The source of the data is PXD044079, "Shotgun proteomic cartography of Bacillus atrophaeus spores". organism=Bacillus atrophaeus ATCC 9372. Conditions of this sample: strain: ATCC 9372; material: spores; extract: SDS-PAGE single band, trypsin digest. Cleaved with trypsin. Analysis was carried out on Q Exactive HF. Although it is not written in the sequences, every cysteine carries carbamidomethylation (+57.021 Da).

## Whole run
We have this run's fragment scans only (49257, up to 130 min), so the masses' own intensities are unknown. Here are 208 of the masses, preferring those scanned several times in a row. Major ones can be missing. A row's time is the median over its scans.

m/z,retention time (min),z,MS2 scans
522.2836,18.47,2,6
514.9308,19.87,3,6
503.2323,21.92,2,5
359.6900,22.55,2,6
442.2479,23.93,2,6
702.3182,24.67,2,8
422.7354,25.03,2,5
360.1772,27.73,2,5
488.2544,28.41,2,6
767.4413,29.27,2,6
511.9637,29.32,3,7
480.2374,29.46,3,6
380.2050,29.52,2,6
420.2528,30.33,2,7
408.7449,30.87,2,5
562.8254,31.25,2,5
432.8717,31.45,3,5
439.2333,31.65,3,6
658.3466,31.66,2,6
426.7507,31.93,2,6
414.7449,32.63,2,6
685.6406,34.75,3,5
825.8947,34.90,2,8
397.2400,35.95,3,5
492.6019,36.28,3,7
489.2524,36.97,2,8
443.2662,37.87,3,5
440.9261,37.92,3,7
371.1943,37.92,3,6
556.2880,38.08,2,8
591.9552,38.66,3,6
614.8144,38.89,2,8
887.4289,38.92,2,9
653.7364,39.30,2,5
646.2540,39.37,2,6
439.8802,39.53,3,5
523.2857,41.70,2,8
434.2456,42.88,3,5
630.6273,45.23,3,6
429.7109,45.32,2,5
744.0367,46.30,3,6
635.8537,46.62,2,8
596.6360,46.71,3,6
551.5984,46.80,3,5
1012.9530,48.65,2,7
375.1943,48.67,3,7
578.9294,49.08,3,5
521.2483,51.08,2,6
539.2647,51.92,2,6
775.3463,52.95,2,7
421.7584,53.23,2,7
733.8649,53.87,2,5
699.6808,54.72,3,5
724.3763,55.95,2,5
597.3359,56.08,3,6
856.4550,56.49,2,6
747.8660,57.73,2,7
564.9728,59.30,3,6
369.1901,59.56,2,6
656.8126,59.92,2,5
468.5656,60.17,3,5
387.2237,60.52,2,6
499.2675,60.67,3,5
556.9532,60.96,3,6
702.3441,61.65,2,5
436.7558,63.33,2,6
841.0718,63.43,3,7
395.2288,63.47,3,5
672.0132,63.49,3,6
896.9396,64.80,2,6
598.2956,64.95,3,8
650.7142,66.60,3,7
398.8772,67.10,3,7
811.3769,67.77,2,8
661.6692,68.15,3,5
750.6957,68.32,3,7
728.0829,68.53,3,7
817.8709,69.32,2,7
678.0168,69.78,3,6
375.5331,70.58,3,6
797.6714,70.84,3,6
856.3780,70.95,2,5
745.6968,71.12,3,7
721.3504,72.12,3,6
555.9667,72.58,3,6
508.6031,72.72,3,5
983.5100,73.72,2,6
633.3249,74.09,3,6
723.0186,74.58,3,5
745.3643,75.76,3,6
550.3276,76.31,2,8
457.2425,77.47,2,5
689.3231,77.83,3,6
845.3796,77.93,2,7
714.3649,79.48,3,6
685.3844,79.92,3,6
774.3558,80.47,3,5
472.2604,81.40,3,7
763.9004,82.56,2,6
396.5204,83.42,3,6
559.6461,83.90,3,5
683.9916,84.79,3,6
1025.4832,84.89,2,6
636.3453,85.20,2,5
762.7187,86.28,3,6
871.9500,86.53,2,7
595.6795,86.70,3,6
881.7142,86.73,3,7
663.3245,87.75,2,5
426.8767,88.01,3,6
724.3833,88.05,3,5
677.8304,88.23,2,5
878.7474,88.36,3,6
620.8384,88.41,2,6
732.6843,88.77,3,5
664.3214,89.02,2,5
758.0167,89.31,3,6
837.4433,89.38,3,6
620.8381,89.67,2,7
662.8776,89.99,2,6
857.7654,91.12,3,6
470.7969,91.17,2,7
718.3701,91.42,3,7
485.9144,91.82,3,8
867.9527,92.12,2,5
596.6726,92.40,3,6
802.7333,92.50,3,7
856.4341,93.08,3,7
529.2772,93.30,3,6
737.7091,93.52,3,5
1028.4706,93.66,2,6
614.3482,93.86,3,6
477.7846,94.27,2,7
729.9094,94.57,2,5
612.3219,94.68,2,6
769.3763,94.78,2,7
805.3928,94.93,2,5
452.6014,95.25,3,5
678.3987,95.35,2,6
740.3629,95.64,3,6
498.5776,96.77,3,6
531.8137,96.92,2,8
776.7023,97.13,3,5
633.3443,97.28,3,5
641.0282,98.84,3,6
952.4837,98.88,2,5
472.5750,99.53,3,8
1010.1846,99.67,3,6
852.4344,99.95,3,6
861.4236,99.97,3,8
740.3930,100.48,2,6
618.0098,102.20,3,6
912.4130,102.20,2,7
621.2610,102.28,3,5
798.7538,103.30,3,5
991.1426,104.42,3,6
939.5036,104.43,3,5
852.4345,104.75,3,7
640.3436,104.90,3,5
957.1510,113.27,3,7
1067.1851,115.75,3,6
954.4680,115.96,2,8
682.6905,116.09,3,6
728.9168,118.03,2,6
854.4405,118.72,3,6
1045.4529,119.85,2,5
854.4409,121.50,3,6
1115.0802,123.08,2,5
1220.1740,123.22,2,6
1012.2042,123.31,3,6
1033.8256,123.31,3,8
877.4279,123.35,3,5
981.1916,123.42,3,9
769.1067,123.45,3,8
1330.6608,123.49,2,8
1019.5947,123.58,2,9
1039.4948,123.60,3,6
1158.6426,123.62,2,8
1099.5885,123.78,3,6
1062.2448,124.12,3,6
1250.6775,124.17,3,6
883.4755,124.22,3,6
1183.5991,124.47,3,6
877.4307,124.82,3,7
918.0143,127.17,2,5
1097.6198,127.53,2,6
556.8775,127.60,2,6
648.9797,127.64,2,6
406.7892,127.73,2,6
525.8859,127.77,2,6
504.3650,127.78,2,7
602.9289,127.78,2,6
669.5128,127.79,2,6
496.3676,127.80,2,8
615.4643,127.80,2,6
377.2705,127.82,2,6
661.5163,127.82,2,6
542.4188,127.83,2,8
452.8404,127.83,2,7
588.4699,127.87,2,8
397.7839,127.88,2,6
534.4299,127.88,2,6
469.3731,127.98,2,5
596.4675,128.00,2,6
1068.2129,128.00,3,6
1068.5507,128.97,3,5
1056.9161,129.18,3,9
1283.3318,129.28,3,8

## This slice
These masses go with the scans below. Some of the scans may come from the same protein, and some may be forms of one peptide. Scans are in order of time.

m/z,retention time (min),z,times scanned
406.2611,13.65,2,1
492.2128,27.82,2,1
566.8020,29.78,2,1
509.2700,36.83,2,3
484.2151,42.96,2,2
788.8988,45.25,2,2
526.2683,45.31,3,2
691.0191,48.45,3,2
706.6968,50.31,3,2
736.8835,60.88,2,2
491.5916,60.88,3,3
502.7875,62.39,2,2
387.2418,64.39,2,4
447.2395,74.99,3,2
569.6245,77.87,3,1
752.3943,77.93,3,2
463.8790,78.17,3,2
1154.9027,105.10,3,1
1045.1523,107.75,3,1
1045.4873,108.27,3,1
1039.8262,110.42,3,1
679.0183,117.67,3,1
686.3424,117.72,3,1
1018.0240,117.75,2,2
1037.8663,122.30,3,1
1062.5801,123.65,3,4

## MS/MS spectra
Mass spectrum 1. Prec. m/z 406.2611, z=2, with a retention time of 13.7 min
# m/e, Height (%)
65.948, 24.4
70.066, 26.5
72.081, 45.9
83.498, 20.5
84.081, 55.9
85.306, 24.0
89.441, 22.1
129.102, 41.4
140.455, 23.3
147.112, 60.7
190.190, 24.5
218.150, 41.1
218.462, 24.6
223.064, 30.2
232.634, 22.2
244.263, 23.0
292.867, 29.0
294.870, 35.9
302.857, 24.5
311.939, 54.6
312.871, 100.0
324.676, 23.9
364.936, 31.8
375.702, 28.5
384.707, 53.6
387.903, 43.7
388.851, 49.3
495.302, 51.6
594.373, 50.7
Leading candidate: RVAPAVAK
Reliability: 60%
Protein: NADP-dependent malic enzyme (Conversion of malate into pyruvate) (BATR1942_12395, A0ABN3ZC88), if the peptide is right
Peak annotations: 70.066 immonium P, 72.081 immonium V, 84.081 immonium K-17, 129.102 y1-18, 147.112 y1, 218.150 y2, 495.302 b5, 594.373 b6

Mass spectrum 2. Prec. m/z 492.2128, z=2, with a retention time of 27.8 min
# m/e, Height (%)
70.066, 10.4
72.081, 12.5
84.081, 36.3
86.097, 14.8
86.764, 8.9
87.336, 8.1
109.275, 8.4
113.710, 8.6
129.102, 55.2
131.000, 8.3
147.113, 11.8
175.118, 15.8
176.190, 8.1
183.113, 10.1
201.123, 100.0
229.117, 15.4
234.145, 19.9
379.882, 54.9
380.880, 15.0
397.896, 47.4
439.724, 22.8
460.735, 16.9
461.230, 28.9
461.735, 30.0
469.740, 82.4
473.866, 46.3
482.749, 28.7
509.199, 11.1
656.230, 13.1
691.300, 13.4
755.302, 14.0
Leading candidate: DIVM[Oxidation]CDSK
Reliability: 99%
Protein: NADP-dependent malic enzyme (Conversion of malate into pyruvate) (BATR1942_12395, A0ABN3ZC88)
Peak annotations: 72.081 immonium V, 84.081 immonium K-17, 86.097 immonium L/I, 129.102 y1-18, 147.113 y1, 201.123 a2, 229.117 b2, 234.145 y2, 509.199 y4, 656.230 y5, 691.300 y6-64, 755.302 y6

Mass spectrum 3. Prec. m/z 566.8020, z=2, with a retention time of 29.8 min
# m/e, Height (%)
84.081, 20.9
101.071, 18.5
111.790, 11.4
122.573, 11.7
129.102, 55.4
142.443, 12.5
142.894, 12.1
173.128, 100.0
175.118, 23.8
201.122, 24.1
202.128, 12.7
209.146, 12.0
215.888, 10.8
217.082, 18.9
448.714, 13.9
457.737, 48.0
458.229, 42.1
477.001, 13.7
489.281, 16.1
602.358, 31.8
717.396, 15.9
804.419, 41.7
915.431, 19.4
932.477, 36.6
Leading candidate: SIQSDIGKER
Reliability: 99%
Protein: DUF1934 domain-containing protein (BATR1942_16630, A0ABN3ZDY2)
Peak annotations: 84.081 immonium K-17, 101.071 immonium Q, 173.128 a2, 175.118 y1, 201.122 b2, 457.737 y8-18^2+, 458.229 y8-17^2+, 489.281 y4, 602.358 y5, 717.396 y6, 804.419 y7, 932.477 y8

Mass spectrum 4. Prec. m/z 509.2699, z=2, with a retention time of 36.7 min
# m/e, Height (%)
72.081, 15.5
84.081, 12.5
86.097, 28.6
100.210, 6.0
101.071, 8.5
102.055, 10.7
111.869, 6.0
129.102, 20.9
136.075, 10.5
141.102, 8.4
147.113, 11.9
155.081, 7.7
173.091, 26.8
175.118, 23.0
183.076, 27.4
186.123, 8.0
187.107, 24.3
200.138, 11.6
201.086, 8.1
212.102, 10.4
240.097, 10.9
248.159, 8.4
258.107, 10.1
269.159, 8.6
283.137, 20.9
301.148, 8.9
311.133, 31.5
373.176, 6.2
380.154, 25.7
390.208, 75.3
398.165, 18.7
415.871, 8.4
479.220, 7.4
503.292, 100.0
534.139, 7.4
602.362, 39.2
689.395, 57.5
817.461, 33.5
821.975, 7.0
Leading candidate: EAGASVIGTGR
Reliability: 99%
Protein: NADP-dependent malic enzyme (Conversion of malate into pyruvate) (BATR1942_12395, A0ABN3ZC88)
Peak annotations: 72.081 immonium V, 86.097 immonium L/I, 102.055 a1, 173.091 a2, 175.118 y1, 183.076 b2-18, 187.107 internal SV, 201.086 b2, 240.097 b3-18, 258.107 b3, 311.133 b4-18, 390.208 y4, 398.165 b5-18, 503.292 y5, 602.362 y6, 689.395 y7

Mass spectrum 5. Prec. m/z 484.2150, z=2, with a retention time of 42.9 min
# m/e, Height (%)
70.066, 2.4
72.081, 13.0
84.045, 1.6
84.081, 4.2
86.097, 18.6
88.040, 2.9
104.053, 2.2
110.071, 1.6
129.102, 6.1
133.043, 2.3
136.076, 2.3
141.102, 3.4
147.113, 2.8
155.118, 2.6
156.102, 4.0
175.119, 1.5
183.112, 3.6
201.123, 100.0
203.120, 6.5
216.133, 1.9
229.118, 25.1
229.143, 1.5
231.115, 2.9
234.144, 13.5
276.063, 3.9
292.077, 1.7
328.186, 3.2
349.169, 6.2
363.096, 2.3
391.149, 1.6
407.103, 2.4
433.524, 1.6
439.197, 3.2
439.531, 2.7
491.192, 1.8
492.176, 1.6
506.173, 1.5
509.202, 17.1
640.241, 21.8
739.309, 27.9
Compared with scan 2, the neutral mass is about 16.00 Da lighter. The peaks in common include scan 2's b2, y1, y2 and y4. Shifted by that mass: that scan's y5 to 640.241, y6 to 739.309.
Leading candidate: DIVMCDSK
Reliability: 99%
Protein: NADP-dependent malic enzyme (Conversion of malate into pyruvate) (BATR1942_12395, A0ABN3ZC88)
Peak annotations: 72.081 immonium V, 84.081 immonium K-17, 86.097 immonium L/I, 88.040 a1, 104.053 immonium M, 129.102 y1-18, 133.043 immonium C(cam), 147.113 y1, 201.123 a2, 203.120 internal VM-28, 216.133 y2-18, 229.118 b2, 231.115 internal VM, 234.144 y2, 276.063 internal CD, 292.077 internal MC, 328.186 b3, 349.169 y3, 363.096 internal CDS, 407.103 internal MCD, 491.192 y4-18, 492.176 y4-17, 506.173 internal VMCD, 509.202 y4, 640.241 y5, 739.309 y6

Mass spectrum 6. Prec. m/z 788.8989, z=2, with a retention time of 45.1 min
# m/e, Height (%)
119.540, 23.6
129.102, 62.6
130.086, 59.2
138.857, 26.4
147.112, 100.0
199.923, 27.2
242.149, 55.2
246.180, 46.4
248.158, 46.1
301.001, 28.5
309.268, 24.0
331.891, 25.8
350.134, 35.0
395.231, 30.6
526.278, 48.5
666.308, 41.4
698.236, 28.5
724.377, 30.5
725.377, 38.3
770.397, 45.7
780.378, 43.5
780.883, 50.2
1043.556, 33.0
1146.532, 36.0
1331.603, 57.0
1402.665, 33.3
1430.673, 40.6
Leading candidate: GAIYEGRPNGMNAVK
Reliability: 90%
Protein: NADP-dependent malic enzyme (Conversion of malate into pyruvate) (BATR1942_12395, A0ABN3ZC88)
Peak annotations: 129.102 y1-18, 130.086 y1-17, 147.112 y1, 242.149 b3, 246.180 y2, 350.134 internal YEG, 666.308 b13^2+, 780.378 p-17^2+, 780.883 p-17^2+ isotope, 1146.532 b11, 1331.603 b13, 1430.673 b14

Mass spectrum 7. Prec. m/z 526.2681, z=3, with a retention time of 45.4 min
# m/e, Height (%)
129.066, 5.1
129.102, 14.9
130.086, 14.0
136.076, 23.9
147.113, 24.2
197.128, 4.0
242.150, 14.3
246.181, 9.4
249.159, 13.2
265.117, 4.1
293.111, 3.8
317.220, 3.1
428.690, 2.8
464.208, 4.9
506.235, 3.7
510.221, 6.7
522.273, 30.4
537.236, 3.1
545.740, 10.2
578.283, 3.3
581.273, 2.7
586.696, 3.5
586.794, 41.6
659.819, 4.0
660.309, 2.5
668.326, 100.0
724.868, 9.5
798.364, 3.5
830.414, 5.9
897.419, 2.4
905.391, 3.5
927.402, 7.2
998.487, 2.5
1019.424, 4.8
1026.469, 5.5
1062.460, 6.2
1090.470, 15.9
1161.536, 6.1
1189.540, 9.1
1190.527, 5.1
Same neutral mass as scan 6, at another charge and at about the same time. The peaks in common include that scan's b3, y1 and y2.
Leading candidate: GAIYEGRPNGMNAVK
Reliability: 99%
Protein: NADP-dependent malic enzyme (Conversion of malate into pyruvate) (BATR1942_12395, A0ABN3ZC88)
Peak annotations: 129.066 b2, 129.102 y1-18, 130.086 y1-17, 136.076 immonium Y, 147.113 y1, 242.150 b3, 246.181 y2, 265.117 internal YE-28, 293.111 internal YE, 317.220 y3, 506.235 internal YEGR, 522.273 y10^2+, 578.283 y11-17^2+, 586.794 y11^2+, 659.819 y12-17^2+, 668.326 y12^2+, 724.868 y13^2+, 830.414 y8

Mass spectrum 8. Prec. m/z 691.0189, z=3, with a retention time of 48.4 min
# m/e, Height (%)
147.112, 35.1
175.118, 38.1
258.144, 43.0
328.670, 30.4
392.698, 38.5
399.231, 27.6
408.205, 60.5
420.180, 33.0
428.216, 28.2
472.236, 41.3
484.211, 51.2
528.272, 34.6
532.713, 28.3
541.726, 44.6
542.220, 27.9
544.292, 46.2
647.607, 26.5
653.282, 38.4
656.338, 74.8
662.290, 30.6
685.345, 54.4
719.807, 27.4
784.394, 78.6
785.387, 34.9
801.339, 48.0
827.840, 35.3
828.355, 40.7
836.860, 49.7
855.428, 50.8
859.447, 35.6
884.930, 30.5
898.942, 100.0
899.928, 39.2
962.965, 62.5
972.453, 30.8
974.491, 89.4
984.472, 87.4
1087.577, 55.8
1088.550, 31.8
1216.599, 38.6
Leading candidate: RIEEQQAELDEIRGEQK
Reliability: 99%
Protein: Peptide chain release factor 2 (prfB, A0ABM5M1M1)
Peak annotations: 147.112 y1, 258.144 y2-17, 328.670 b5^2+, 392.698 b6^2+, 399.231 b3, 428.216 b7^2+, 528.272 b4, 544.292 y9^2+, 656.338 b5, 685.345 p-17^3+, 784.394 b6, 855.428 b7, 859.447 y7, 898.942 b15^2+, 962.965 b16^2+, 974.491 y8, 984.472 b8, 1087.577 y9, 1216.599 y10

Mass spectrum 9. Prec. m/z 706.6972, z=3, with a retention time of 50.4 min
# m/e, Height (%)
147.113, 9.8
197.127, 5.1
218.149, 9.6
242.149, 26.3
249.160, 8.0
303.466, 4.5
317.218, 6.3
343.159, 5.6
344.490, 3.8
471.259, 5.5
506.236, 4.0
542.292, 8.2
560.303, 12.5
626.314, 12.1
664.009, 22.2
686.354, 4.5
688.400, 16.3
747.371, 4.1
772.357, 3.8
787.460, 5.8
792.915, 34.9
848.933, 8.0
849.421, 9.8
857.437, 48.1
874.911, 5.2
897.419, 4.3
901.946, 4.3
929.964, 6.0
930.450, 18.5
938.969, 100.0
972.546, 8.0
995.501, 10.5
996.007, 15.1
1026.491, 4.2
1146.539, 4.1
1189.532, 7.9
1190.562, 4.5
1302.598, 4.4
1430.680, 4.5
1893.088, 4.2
Compared with scan 6, the neutral mass is about 541.29 Da heavier. Recurring here: scan 6's b3, b11, b14 and y1. Shifted by that mass: that scan's y2 to 787.460 (y7 here).
Leading candidate: GAIYEGRPNGMNAVKNEVAK
Reliability: 99%
Protein: NADP-dependent malic enzyme (Conversion of malate into pyruvate) (BATR1942_12395, A0ABN3ZC88)
Peak annotations: 147.113 y1, 218.149 y2, 242.149 b3, 317.218 y3, 343.159 internal NEV, 471.259 internal VKNE, 506.236 internal YEGR, 542.292 y5-18, 560.303 y5, 626.314 y17^3+, 664.009 y18^3+, 686.354 y13^2+, 688.400 y6, 747.371 b7, 787.460 y7, 792.915 y15^2+, 857.437 y16^2+, 929.964 y17-18^2+, 930.450 y17-17^2+, 938.969 y17^2+, 972.546 y9, 995.501 y18^2+, 996.007 y18^2+ isotope, 1146.539 b11, 1430.680 b14

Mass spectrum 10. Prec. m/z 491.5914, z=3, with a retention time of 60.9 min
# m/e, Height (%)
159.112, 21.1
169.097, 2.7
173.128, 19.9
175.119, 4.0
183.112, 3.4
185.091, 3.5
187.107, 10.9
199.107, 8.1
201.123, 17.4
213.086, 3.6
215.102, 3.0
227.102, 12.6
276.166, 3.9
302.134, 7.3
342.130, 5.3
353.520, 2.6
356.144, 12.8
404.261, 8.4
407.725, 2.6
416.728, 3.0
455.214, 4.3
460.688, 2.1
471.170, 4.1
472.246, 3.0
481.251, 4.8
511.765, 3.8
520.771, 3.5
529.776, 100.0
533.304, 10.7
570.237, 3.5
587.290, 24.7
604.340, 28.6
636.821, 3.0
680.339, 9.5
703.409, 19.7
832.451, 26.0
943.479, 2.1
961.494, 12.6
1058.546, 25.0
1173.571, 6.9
Leading candidate: ISVDPEEVAEKTR
Reliability: 99%
Protein: NADP-dependent malic enzyme (Conversion of malate into pyruvate) (BATR1942_12395, A0ABN3ZC88)
Peak annotations: 159.112 internal SV-28, 169.097 internal SV-18, 173.128 a2, 175.119 y1, 183.112 b2-18, 185.091 internal DP-28, 187.107 internal SV, 199.107 internal PE-28, 201.123 b2, 213.086 internal DP, 215.102 internal VD, 227.102 internal PE, 276.166 y2, 302.134 internal SVD, 342.130 internal DPE, 356.144 internal PEE, 404.261 y3, 407.725 y7-18^2+, 416.728 y7^2+, 455.214 internal PEEV, 471.170 internal DPEE, 472.246 y8-18^2+, 481.251 y8^2+, 520.771 y9-18^2+, 529.776 y9^2+, 533.304 y4, 587.290 y10^2+, 604.340 y5, 636.821 y11^2+, 680.339 y12^2+, 703.409 y6, 832.451 y7, 943.479 y8-18, 961.494 y8, 1058.546 y9, 1173.571 y10

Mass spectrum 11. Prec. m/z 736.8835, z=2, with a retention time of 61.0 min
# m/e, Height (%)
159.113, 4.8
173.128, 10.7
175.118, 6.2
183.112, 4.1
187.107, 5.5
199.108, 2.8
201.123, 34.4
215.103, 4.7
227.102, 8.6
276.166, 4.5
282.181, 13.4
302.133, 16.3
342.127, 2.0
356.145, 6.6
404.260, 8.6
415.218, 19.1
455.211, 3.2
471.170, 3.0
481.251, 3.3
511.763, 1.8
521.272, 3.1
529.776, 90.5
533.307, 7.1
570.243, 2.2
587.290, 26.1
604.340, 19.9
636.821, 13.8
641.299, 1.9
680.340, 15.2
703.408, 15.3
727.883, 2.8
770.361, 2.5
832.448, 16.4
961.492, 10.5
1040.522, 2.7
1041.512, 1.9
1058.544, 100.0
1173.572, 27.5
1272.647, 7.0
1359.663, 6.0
The same neutral mass as scan 10, in a different charge state and at about the same time. Shared peaks include that scan's y8, y8^2+, y9, y9^2+, y10, y10^2+, y11^2+ and y12^2+.
Leading candidate: ISVDPEEVAEKTR
Reliability: 99%
Protein: NADP-dependent malic enzyme (Conversion of malate into pyruvate) (BATR1942_12395, A0ABN3ZC88)
Peak annotations: 159.113 internal SV-28, 173.128 a2, 175.118 y1, 183.112 b2-18, 187.107 internal SV, 199.108 internal PE-28, 201.123 b2, 215.103 internal VD, 227.102 internal PE, 276.166 y2, 282.181 b3-18, 302.133 internal SVD, 342.127 internal DPE, 356.145 internal PEE, 404.260 y3, 415.218 b4, 455.211 internal PEEV, 471.170 internal DPEE, 481.251 y8^2+, 529.776 y9^2+, 533.307 y4, 587.290 y10^2+, 604.340 y5, 636.821 y11^2+, 680.340 y12^2+, 703.408 y6, 727.883 p-18^2+, 770.361 b7, 832.448 y7, 961.492 y8, 1041.512 y9-17, 1058.544 y9, 1173.572 y10, 1272.647 y11, 1359.663 y12

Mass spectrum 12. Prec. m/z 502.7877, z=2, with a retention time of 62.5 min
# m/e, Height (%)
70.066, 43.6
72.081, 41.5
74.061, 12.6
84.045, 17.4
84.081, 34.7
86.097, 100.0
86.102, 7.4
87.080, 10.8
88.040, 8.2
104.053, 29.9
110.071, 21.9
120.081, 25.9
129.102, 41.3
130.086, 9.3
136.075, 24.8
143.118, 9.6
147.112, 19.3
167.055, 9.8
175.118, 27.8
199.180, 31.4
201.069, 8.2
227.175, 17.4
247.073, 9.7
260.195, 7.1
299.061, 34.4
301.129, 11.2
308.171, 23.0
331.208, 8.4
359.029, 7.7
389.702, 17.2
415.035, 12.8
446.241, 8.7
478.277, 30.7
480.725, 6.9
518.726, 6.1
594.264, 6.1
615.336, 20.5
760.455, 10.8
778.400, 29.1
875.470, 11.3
Leading candidate: LLYHFGVR
Reliability: 99%
Protein: NADP-dependent malic enzyme (Conversion of malate into pyruvate) (BATR1942_12395, A0ABN3ZC88)
Peak annotations: 72.081 immonium V, 86.097 immonium L/I, 110.071 immonium H, 120.081 immonium F, 136.075 immonium Y, 175.118 y1, 199.180 a2, 227.175 b2, 301.129 internal YH, 308.171 y5^2+, 331.208 y3, 389.702 y6^2+, 446.241 y7^2+, 478.277 y4, 615.336 y5, 778.400 y6

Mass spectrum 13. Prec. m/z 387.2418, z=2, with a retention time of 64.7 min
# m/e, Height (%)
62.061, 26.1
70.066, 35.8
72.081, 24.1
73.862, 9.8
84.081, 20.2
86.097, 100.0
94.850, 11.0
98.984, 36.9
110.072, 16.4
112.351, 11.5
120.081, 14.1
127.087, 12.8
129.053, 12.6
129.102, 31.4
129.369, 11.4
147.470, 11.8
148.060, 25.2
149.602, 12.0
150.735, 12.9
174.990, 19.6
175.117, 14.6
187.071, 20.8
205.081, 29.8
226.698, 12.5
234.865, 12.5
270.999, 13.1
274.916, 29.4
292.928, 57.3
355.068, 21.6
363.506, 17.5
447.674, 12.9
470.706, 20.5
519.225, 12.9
Leading candidate: KLTIIGE
Reliability: 90%
Protein: NADP-dependent malic enzyme (Conversion of malate into pyruvate) (BATR1942_12395, A0ABN3ZC88)
Peak annotations: 84.081 immonium K-17, 86.097 immonium L/I, 148.060 y1, 187.071 y2-18, 205.081 y2

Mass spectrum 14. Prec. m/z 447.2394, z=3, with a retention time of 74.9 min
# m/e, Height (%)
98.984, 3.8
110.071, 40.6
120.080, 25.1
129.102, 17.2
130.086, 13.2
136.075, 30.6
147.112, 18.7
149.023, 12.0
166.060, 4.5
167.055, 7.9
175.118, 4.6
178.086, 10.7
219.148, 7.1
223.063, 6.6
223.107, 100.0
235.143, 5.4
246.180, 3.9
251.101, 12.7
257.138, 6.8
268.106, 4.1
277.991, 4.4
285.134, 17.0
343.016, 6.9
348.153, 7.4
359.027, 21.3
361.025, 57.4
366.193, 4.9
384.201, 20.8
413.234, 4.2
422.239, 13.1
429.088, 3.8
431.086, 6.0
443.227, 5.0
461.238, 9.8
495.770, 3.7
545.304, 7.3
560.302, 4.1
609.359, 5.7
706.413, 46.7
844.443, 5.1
Leading candidate: SYVFHPYSLVK
Reliability: 99%
Protein: Peptide chain release factor 2 (prfB, A0ABM5M1M1)
Peak annotations: 110.071 immonium H, 120.080 immonium F, 129.102 y1-18, 130.086 y1-17, 136.075 immonium Y, 147.112 y1, 223.107 a2, 246.180 y2, 251.101 b2, 257.138 internal FH-28, 285.134 internal FH, 348.153 internal PYS, 384.201 internal VFH, 413.234 y7-18^2+, 422.239 y7^2+, 461.238 internal PYSL, 495.770 y8^2+, 545.304 y9^2+, 560.302 internal PYSLV, 609.359 y5, 706.413 y6

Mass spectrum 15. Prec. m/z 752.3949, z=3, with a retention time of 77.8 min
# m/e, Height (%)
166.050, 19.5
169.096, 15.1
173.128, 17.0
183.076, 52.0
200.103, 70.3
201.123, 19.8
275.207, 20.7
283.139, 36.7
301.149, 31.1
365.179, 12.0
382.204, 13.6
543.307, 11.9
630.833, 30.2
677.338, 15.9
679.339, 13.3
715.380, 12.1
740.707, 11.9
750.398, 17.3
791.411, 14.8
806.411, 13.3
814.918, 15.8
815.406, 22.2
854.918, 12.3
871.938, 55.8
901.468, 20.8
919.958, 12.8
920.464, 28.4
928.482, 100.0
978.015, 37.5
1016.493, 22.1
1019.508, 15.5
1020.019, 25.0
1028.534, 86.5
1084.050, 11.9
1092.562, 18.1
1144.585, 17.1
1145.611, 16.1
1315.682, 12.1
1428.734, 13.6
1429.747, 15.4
Leading candidate: AQTVINEANGLKDYVNSYKK
Reliability: 99%
Protein: Peptide chain release factor 2 (prfB, A0ABM5M1M1)
Peak annotations: 173.128 internal TV-28, 183.076 b2-17, 200.103 b2, 201.123 internal TV, 275.207 y2, 283.139 b3-18, 301.149 b3, 382.204 b4-18, 750.398 y13^2+, 806.411 y14-17^2+, 814.918 y14^2+, 871.938 y15^2+, 901.468 y7, 919.958 y16-17^2+, 928.482 y16^2+, 978.015 y17^2+, 1016.493 y8, 1020.019 y18-17^2+, 1028.534 y18^2+, 1084.050 y19-17^2+, 1092.562 y19^2+, 1144.585 y9, 1428.734 y12, 1429.747 y12 isotope

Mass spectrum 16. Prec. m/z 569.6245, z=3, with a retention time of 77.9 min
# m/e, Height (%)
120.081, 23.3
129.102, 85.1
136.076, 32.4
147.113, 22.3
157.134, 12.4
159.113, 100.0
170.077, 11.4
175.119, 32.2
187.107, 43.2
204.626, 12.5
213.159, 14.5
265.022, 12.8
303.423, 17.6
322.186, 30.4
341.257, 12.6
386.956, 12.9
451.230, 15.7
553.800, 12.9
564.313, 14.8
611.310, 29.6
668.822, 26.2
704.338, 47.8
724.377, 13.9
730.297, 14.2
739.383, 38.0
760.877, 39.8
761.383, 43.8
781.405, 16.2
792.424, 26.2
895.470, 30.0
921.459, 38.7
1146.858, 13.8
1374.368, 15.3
Leading candidate: SVIADDGKEEVIEFR
Reliability: 99%
Protein: DUF1934 domain-containing protein (BATR1942_16630, A0ABN3ZDY2)
Peak annotations: 120.081 immonium F, 159.113 a2, 175.119 y1, 187.107 b2, 213.159 internal VI, 322.186 y2, 451.230 y3, 553.800 y9^2+, 564.313 y4, 611.310 y10^2+, 668.822 y11^2+, 704.338 y12^2+, 760.877 y13^2+, 761.383 y13^2+ isotope, 792.424 y6, 921.459 y7

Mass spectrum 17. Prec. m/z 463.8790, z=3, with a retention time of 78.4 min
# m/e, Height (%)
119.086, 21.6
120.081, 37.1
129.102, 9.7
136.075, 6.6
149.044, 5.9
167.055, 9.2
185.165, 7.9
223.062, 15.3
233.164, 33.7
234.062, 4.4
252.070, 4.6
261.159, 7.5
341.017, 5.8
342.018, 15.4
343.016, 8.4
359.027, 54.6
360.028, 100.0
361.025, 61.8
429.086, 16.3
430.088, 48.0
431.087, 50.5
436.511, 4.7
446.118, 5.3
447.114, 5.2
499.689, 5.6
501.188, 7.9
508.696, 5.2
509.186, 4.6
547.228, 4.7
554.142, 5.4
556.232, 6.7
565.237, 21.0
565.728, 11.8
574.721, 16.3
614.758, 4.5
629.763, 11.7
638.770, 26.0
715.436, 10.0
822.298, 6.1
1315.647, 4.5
Leading candidate: none found

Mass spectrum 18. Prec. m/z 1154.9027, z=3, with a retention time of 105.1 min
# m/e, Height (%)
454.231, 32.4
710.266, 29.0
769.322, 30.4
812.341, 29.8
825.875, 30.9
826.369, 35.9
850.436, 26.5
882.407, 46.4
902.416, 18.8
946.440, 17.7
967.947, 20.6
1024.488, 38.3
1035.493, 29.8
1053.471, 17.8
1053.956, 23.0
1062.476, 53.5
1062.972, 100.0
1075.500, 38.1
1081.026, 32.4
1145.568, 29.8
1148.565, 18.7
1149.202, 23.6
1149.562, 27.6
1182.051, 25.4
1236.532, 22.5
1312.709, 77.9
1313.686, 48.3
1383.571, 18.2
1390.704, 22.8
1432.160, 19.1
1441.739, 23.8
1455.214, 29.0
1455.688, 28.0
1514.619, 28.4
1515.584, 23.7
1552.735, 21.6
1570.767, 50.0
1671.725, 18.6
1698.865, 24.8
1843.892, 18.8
Leading candidate: LSESHEELQMTHDLLKEEPDEELQLELVK at M+1
Reliability: 75%
Could also be: LSESHEELQMTHDLLKEEPDEELQ[Deamidated]LELVK (10%)
Protein: Peptide chain release factor 2 (prfB, A0ABM5M1M1)
Peak annotations (best match): 769.322 b13^2+, 812.341 b7, 825.875 b14^2+, 826.369 b14^2+ isotope, 882.407 b15^2+, 946.440 b16^2+, 1035.493 b9-18, 1053.471 b9, 1075.500 b18^2+, 1148.565 p-18^3+, 1312.709 y11, 1441.739 y12, 1552.735 y13-18, 1570.767 y13, 1698.865 y14

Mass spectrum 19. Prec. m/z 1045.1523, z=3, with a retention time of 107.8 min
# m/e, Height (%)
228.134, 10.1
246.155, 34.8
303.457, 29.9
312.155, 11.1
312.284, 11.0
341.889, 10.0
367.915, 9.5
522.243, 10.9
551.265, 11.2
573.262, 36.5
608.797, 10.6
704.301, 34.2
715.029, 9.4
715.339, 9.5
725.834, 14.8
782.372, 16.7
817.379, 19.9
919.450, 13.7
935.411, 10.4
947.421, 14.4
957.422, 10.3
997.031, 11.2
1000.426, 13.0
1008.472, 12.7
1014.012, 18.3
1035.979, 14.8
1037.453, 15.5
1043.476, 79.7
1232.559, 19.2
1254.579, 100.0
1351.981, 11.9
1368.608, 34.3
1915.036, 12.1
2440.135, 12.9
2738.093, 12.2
Leading candidate: EMVQSM[Oxidation]AKDPVIFAMANPNPEIMPDDAR
Reliability: 65%
Could also be: EM[Oxidation]VQSMAKDPVIFAMANPNPEIMPDDAR (25%)
Protein: NADP-dependent malic enzyme (Conversion of malate into pyruvate) (BATR1942_12395, A0ABN3ZC88)
Peak annotations (best match): 228.134 internal VQ, 246.155 y2, 312.155 internal DPV, 522.243 y9^2+, 573.262 y5, 704.301 y6, 782.372 b14^2+, 817.379 y7, 1043.476 y9, 1232.559 b11, 1254.579 y11, 1368.608 y12

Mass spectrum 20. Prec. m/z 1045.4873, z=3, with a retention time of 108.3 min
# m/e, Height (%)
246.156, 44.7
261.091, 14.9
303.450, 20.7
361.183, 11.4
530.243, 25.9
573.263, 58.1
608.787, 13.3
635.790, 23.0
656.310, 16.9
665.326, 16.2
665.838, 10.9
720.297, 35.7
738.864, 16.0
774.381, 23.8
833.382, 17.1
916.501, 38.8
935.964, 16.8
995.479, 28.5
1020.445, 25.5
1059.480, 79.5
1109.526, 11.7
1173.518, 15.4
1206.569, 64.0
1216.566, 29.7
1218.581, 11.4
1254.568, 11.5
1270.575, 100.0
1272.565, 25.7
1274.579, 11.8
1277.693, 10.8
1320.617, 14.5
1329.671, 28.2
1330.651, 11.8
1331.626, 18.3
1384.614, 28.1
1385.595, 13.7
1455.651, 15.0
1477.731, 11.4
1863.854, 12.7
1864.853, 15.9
Leading candidate: EMVQSMAKDPVIFAMANPNPEIM[Oxidation]PDDAR at M+1
Reliability: 99%
Protein: NADP-dependent malic enzyme (Conversion of malate into pyruvate) (BATR1942_12395, A0ABN3ZC88)
Peak annotations: 246.156 y2, 261.091 b2, 361.183 y3, 530.243 y9^2+, 573.263 y5, 608.787 b11^2+, 635.790 y11^2+, 665.326 b12^2+, 720.297 y6, 738.864 b13^2+, 774.381 b14^2+, 833.382 y7, 995.479 y9-64, 1020.445 b9, 1059.480 y9, 1109.526 y10-64, 1173.518 y10, 1206.569 y11-64, 1216.566 b11, 1270.575 y11, 1320.617 b24-18^2+, 1384.614 y12, 1455.651 y13, 1863.854 b17, 1864.853 b17 isotope

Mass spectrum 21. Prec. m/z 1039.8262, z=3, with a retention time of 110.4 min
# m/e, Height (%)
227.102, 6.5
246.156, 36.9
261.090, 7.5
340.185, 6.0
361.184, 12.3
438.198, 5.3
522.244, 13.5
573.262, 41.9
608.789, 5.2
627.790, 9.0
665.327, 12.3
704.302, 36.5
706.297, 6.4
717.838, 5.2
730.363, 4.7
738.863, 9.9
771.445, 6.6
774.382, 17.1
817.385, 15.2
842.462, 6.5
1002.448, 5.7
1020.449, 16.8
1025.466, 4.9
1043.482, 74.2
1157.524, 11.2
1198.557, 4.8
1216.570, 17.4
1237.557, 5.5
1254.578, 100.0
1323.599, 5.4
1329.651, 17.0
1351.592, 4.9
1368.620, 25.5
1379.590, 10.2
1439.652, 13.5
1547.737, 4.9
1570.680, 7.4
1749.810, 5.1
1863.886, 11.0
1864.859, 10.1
Leading candidate: EMVQSMAKDPVIFAMANPNPEIMPDDAR
Reliability: 99%
Protein: NADP-dependent malic enzyme (Conversion of malate into pyruvate) (BATR1942_12395, A0ABN3ZC88)
Peak annotations: 227.102 internal PE, 246.156 y2, 261.090 b2, 340.185 internal PEI, 361.184 y3, 438.198 internal PNPE, 522.244 y9^2+, 573.262 y5, 608.789 b11^2+, 627.790 y11^2+, 665.327 b12^2+, 704.302 y6, 738.863 b13^2+, 774.382 b14^2+, 817.385 y7, 1020.449 b9, 1025.466 y9-18, 1043.482 y9, 1157.524 y10, 1198.557 b11-18, 1216.570 b11, 1237.557 y11-17, 1254.578 y11, 1329.651 b12, 1351.592 y12-17, 1368.620 y12, 1439.652 y13, 1863.886 b17

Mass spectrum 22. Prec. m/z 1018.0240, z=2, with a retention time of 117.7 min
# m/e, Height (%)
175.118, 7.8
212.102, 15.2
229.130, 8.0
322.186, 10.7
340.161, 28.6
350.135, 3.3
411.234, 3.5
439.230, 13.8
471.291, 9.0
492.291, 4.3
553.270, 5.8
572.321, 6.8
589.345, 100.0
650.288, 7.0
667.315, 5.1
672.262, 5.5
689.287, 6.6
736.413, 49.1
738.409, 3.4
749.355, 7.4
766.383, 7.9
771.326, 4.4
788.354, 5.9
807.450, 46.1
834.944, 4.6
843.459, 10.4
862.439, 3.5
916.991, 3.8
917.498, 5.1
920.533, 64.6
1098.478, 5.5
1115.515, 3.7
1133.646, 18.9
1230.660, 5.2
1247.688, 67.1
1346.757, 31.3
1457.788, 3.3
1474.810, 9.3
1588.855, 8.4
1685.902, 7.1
Leading candidate: SDFPNQVNNVLAFPGIFR
Reliability: 99%
Protein: NADP-dependent malic enzyme (Conversion of malate into pyruvate) (BATR1942_12395, A0ABN3ZC88)
Peak annotations: 175.118 y1, 212.102 internal PN, 322.186 y2, 340.161 internal PNQ, 350.135 b3, 439.230 internal PNQV, 492.291 y4, 553.270 internal PNQVN, 572.321 y5-17, 589.345 y5, 667.315 internal PNQVNN, 672.262 b6-17, 689.287 b6, 736.413 y6, 771.326 b7-17, 788.354 b7, 807.450 y7, 834.944 y15-17^2+, 843.459 y15^2+, 916.991 y16^2+, 917.498 y16^2+ isotope, 920.533 y8, 1098.478 b10-17, 1115.515 b10, 1133.646 y10, 1230.660 y11-17, 1247.688 y11, 1346.757 y12, 1457.788 y13-17, 1474.810 y13, 1588.855 y14, 1685.902 y15

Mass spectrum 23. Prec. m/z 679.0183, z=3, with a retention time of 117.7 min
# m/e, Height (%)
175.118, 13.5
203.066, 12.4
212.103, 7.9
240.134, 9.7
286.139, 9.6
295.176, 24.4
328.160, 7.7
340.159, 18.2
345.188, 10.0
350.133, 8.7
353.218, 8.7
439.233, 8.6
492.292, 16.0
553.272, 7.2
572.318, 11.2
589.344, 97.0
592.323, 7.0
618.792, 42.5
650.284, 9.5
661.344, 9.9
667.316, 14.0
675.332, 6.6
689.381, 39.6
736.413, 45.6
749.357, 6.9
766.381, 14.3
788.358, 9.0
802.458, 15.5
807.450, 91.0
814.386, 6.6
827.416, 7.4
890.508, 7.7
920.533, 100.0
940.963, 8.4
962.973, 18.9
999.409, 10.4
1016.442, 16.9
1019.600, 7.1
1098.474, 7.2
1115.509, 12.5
The same neutral mass as scan 22, at another charge and at about the same time. Shared peaks include that scan's b7, b10, y1, y4, y5, y6, y7 and y8.
Leading candidate: SDFPNQVNNVLAFPGIFR
Reliability: 99%
Protein: NADP-dependent malic enzyme (Conversion of malate into pyruvate) (BATR1942_12395, A0ABN3ZC88)
Peak annotations: 175.118 y1, 203.066 b2, 212.103 internal PN, 295.176 y5^2+, 328.160 internal VNN, 340.159 internal PNQ, 350.133 b3, 492.292 y4, 553.272 internal PNQVN, 572.318 y5-17, 589.344 y5, 667.316 internal PNQVNN, 736.413 y6, 788.358 b7, 807.450 y7, 920.533 y8, 999.409 b9-17, 1016.442 b9, 1019.600 y9, 1098.474 b10-17, 1115.509 b10

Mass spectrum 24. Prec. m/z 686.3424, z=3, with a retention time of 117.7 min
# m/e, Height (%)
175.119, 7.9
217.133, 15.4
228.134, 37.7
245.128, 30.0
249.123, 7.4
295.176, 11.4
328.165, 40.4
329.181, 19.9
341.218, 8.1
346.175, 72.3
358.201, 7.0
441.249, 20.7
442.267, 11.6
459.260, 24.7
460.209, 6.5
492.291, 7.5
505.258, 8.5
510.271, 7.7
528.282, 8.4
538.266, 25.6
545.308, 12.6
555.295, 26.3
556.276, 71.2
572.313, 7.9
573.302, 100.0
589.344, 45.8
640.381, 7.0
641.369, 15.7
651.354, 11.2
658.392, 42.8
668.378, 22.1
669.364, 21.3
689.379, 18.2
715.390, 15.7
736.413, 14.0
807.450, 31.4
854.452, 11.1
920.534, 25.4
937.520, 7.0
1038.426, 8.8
Leading candidate: SDFPNQVNNVLAFPGIFR with a sodium ion in place of a proton (+21.982 Da) (unlocalised)
Reliability: 40%
Protein: NADP-dependent malic enzyme (Conversion of malate into pyruvate) (BATR1942_12395, A0ABN3ZC88), if the peptide is right
Peak annotations: 175.119 y1, 295.176 y5^2+, 492.291 y4, 572.313 y5-17, 589.344 y5, 736.413 y6, 807.450 y7, 920.534 y8, 1038.426 b9

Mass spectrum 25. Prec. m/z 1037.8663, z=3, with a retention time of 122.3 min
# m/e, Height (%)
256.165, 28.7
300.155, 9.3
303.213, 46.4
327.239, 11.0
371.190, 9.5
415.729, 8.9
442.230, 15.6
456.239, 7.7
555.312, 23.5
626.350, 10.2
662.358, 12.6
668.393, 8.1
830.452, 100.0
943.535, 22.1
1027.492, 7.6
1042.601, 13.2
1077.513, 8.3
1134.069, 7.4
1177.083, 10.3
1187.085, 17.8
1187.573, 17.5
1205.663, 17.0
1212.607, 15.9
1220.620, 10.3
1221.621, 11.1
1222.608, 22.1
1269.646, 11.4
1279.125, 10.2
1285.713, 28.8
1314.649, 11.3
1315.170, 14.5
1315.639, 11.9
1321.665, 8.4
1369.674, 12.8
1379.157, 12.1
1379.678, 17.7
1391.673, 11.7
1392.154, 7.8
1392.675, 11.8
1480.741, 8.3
Leading candidate: IAAVEAIASLVSDEELSADYVIPAPFDKR and a sodium ion in place of a proton (+21.982 Da), position not fixed by the fragments
Reliability: 40%
Protein: NADP-dependent malic enzyme (Conversion of malate into pyruvate) (BATR1942_12395, A0ABN3ZC88), if the peptide is right
Peak annotations: 256.165 b3, 300.155 internal AVE, 303.213 y2, 371.190 internal AAVE, 415.729 y7^2+, 555.312 b6, 662.358 y5, 668.393 b7, 830.452 y7, 943.535 y8, 1042.601 y9, 1187.085 y21^2+, 1205.663 y10, 1222.608 y22^2+, 1279.125 y23^2+, 1314.649 y24^2+, 1379.157 y25^2+

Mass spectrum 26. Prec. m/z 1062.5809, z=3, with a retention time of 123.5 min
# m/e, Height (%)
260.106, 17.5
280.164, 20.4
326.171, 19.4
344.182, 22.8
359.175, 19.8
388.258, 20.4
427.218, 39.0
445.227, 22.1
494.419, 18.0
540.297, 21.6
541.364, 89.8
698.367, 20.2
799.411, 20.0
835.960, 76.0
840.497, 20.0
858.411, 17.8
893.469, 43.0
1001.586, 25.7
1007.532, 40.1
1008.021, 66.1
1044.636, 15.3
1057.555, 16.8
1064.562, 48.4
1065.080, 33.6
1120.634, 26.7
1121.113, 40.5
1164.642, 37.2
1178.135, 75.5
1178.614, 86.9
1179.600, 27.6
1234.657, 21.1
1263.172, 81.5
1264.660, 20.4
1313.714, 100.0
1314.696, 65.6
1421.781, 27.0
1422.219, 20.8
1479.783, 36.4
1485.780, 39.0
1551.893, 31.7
Leading candidate: no peptide assigned

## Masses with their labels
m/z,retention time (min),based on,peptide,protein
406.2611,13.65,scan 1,RVAPAVAK (uncertain),"NADP-dependent malic enzyme (Conversion of malate into pyruvate) (A0ABN3ZC88), if the peptide is right"
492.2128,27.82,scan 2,DIVM[Oxidation]CDSK,NADP-dependent malic enzyme (Conversion of malate into pyruvate) (A0ABN3ZC88)
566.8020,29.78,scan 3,SIQSDIGKER,DUF1934 domain-containing protein (A0ABN3ZDY2)
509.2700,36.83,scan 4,EAGASVIGTGR,NADP-dependent malic enzyme (Conversion of malate into pyruvate) (A0ABN3ZC88)
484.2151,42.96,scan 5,DIVMCDSK,NADP-dependent malic enzyme (Conversion of malate into pyruvate) (A0ABN3ZC88)
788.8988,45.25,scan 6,GAIYEGRPNGMNAVK,NADP-dependent malic enzyme (Conversion of malate into pyruvate) (A0ABN3ZC88)
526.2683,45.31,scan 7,GAIYEGRPNGMNAVK,NADP-dependent malic enzyme (Conversion of malate into pyruvate) (A0ABN3ZC88)
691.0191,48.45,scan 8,RIEEQQAELDEIRGEQK,prfB
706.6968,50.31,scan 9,GAIYEGRPNGMNAVKNEVAK,NADP-dependent malic enzyme (Conversion of malate into pyruvate) (A0ABN3ZC88)
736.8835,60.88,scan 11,ISVDPEEVAEKTR,NADP-dependent malic enzyme (Conversion of malate into pyruvate) (A0ABN3ZC88)
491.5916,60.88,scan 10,ISVDPEEVAEKTR,NADP-dependent malic enzyme (Conversion of malate into pyruvate) (A0ABN3ZC88)
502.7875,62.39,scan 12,LLYHFGVR,NADP-dependent malic enzyme (Conversion of malate into pyruvate) (A0ABN3ZC88)
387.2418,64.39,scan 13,KLTIIGE,NADP-dependent malic enzyme (Conversion of malate into pyruvate) (A0ABN3ZC88)
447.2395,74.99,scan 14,SYVFHPYSLVK,prfB
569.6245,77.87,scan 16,SVIADDGKEEVIEFR,DUF1934 domain-containing protein (A0ABN3ZDY2)
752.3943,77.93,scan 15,AQTVINEANGLKDYVNSYKK,prfB
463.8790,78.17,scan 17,unlabelled,-
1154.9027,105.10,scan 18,LSESHEELQMTHDLLKEEPDEELQLELVK at M+1 (modification uncertain),prfB
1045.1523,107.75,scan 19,EMVQSM[Oxidation]AKDPVIFAMANPNPEIMPDDAR (site uncertain),NADP-dependent malic enzyme (Conversion of malate into pyruvate) (A0ABN3ZC88)
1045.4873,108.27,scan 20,EMVQSMAKDPVIFAMANPNPEIM[Oxidation]PDDAR at M+1,NADP-dependent malic enzyme (Conversion of malate into pyruvate) (A0ABN3ZC88)
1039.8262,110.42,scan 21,EMVQSMAKDPVIFAMANPNPEIMPDDAR,NADP-dependent malic enzyme (Conversion of malate into pyruvate) (A0ABN3ZC88)
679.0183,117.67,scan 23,SDFPNQVNNVLAFPGIFR,NADP-dependent malic enzyme (Conversion of malate into pyruvate) (A0ABN3ZC88)
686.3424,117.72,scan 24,SDFPNQVNNVLAFPGIFR with a sodium ion in place of a proton (+21.982 Da); the site is not settled (only a guess),"NADP-dependent malic enzyme (Conversion of malate into pyruvate) (A0ABN3ZC88), if the peptide is right"
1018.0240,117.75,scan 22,SDFPNQVNNVLAFPGIFR,NADP-dependent malic enzyme (Conversion of malate into pyruvate) (A0ABN3ZC88)
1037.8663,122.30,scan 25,"IAAVEAIASLVSDEELSADYVIPAPFDKR and a sodium ion in place of a proton (+21.982 Da), position not fixed by the fragments (only a guess)","NADP-dependent malic enzyme (Conversion of malate into pyruvate) (A0ABN3ZC88), if the peptide is right"
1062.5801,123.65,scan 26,unlabelled,-

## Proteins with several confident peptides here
- Scans 2, 4, 5, 6, 7, 9, 10, 11, 12, 13, 19, 20, 21, 22 and 23: 9 peptides of NADP-dependent malic enzyme (Conversion of malate into pyruvate) (BATR1942_12395, A0ABN3ZC88). These scans cover residues 202-237, 270-326 and 391-410 of its 410 residues. Scans 1, 24 and 25 may belong here too.
- Scans 3 and 16: 2 peptides of DUF1934 domain-containing protein (BATR1942_16630, A0ABN3ZDY2). These scans cover residues 13-27 and 102-111 of its 142 residues.
- Scans 8, 14, 15 and 18: 4 peptides of Peptide chain release factor 2 (prfB, A0ABM5M1M1). These scans cover residues 13-61, 259-275 and 285-295 of its 327 residues.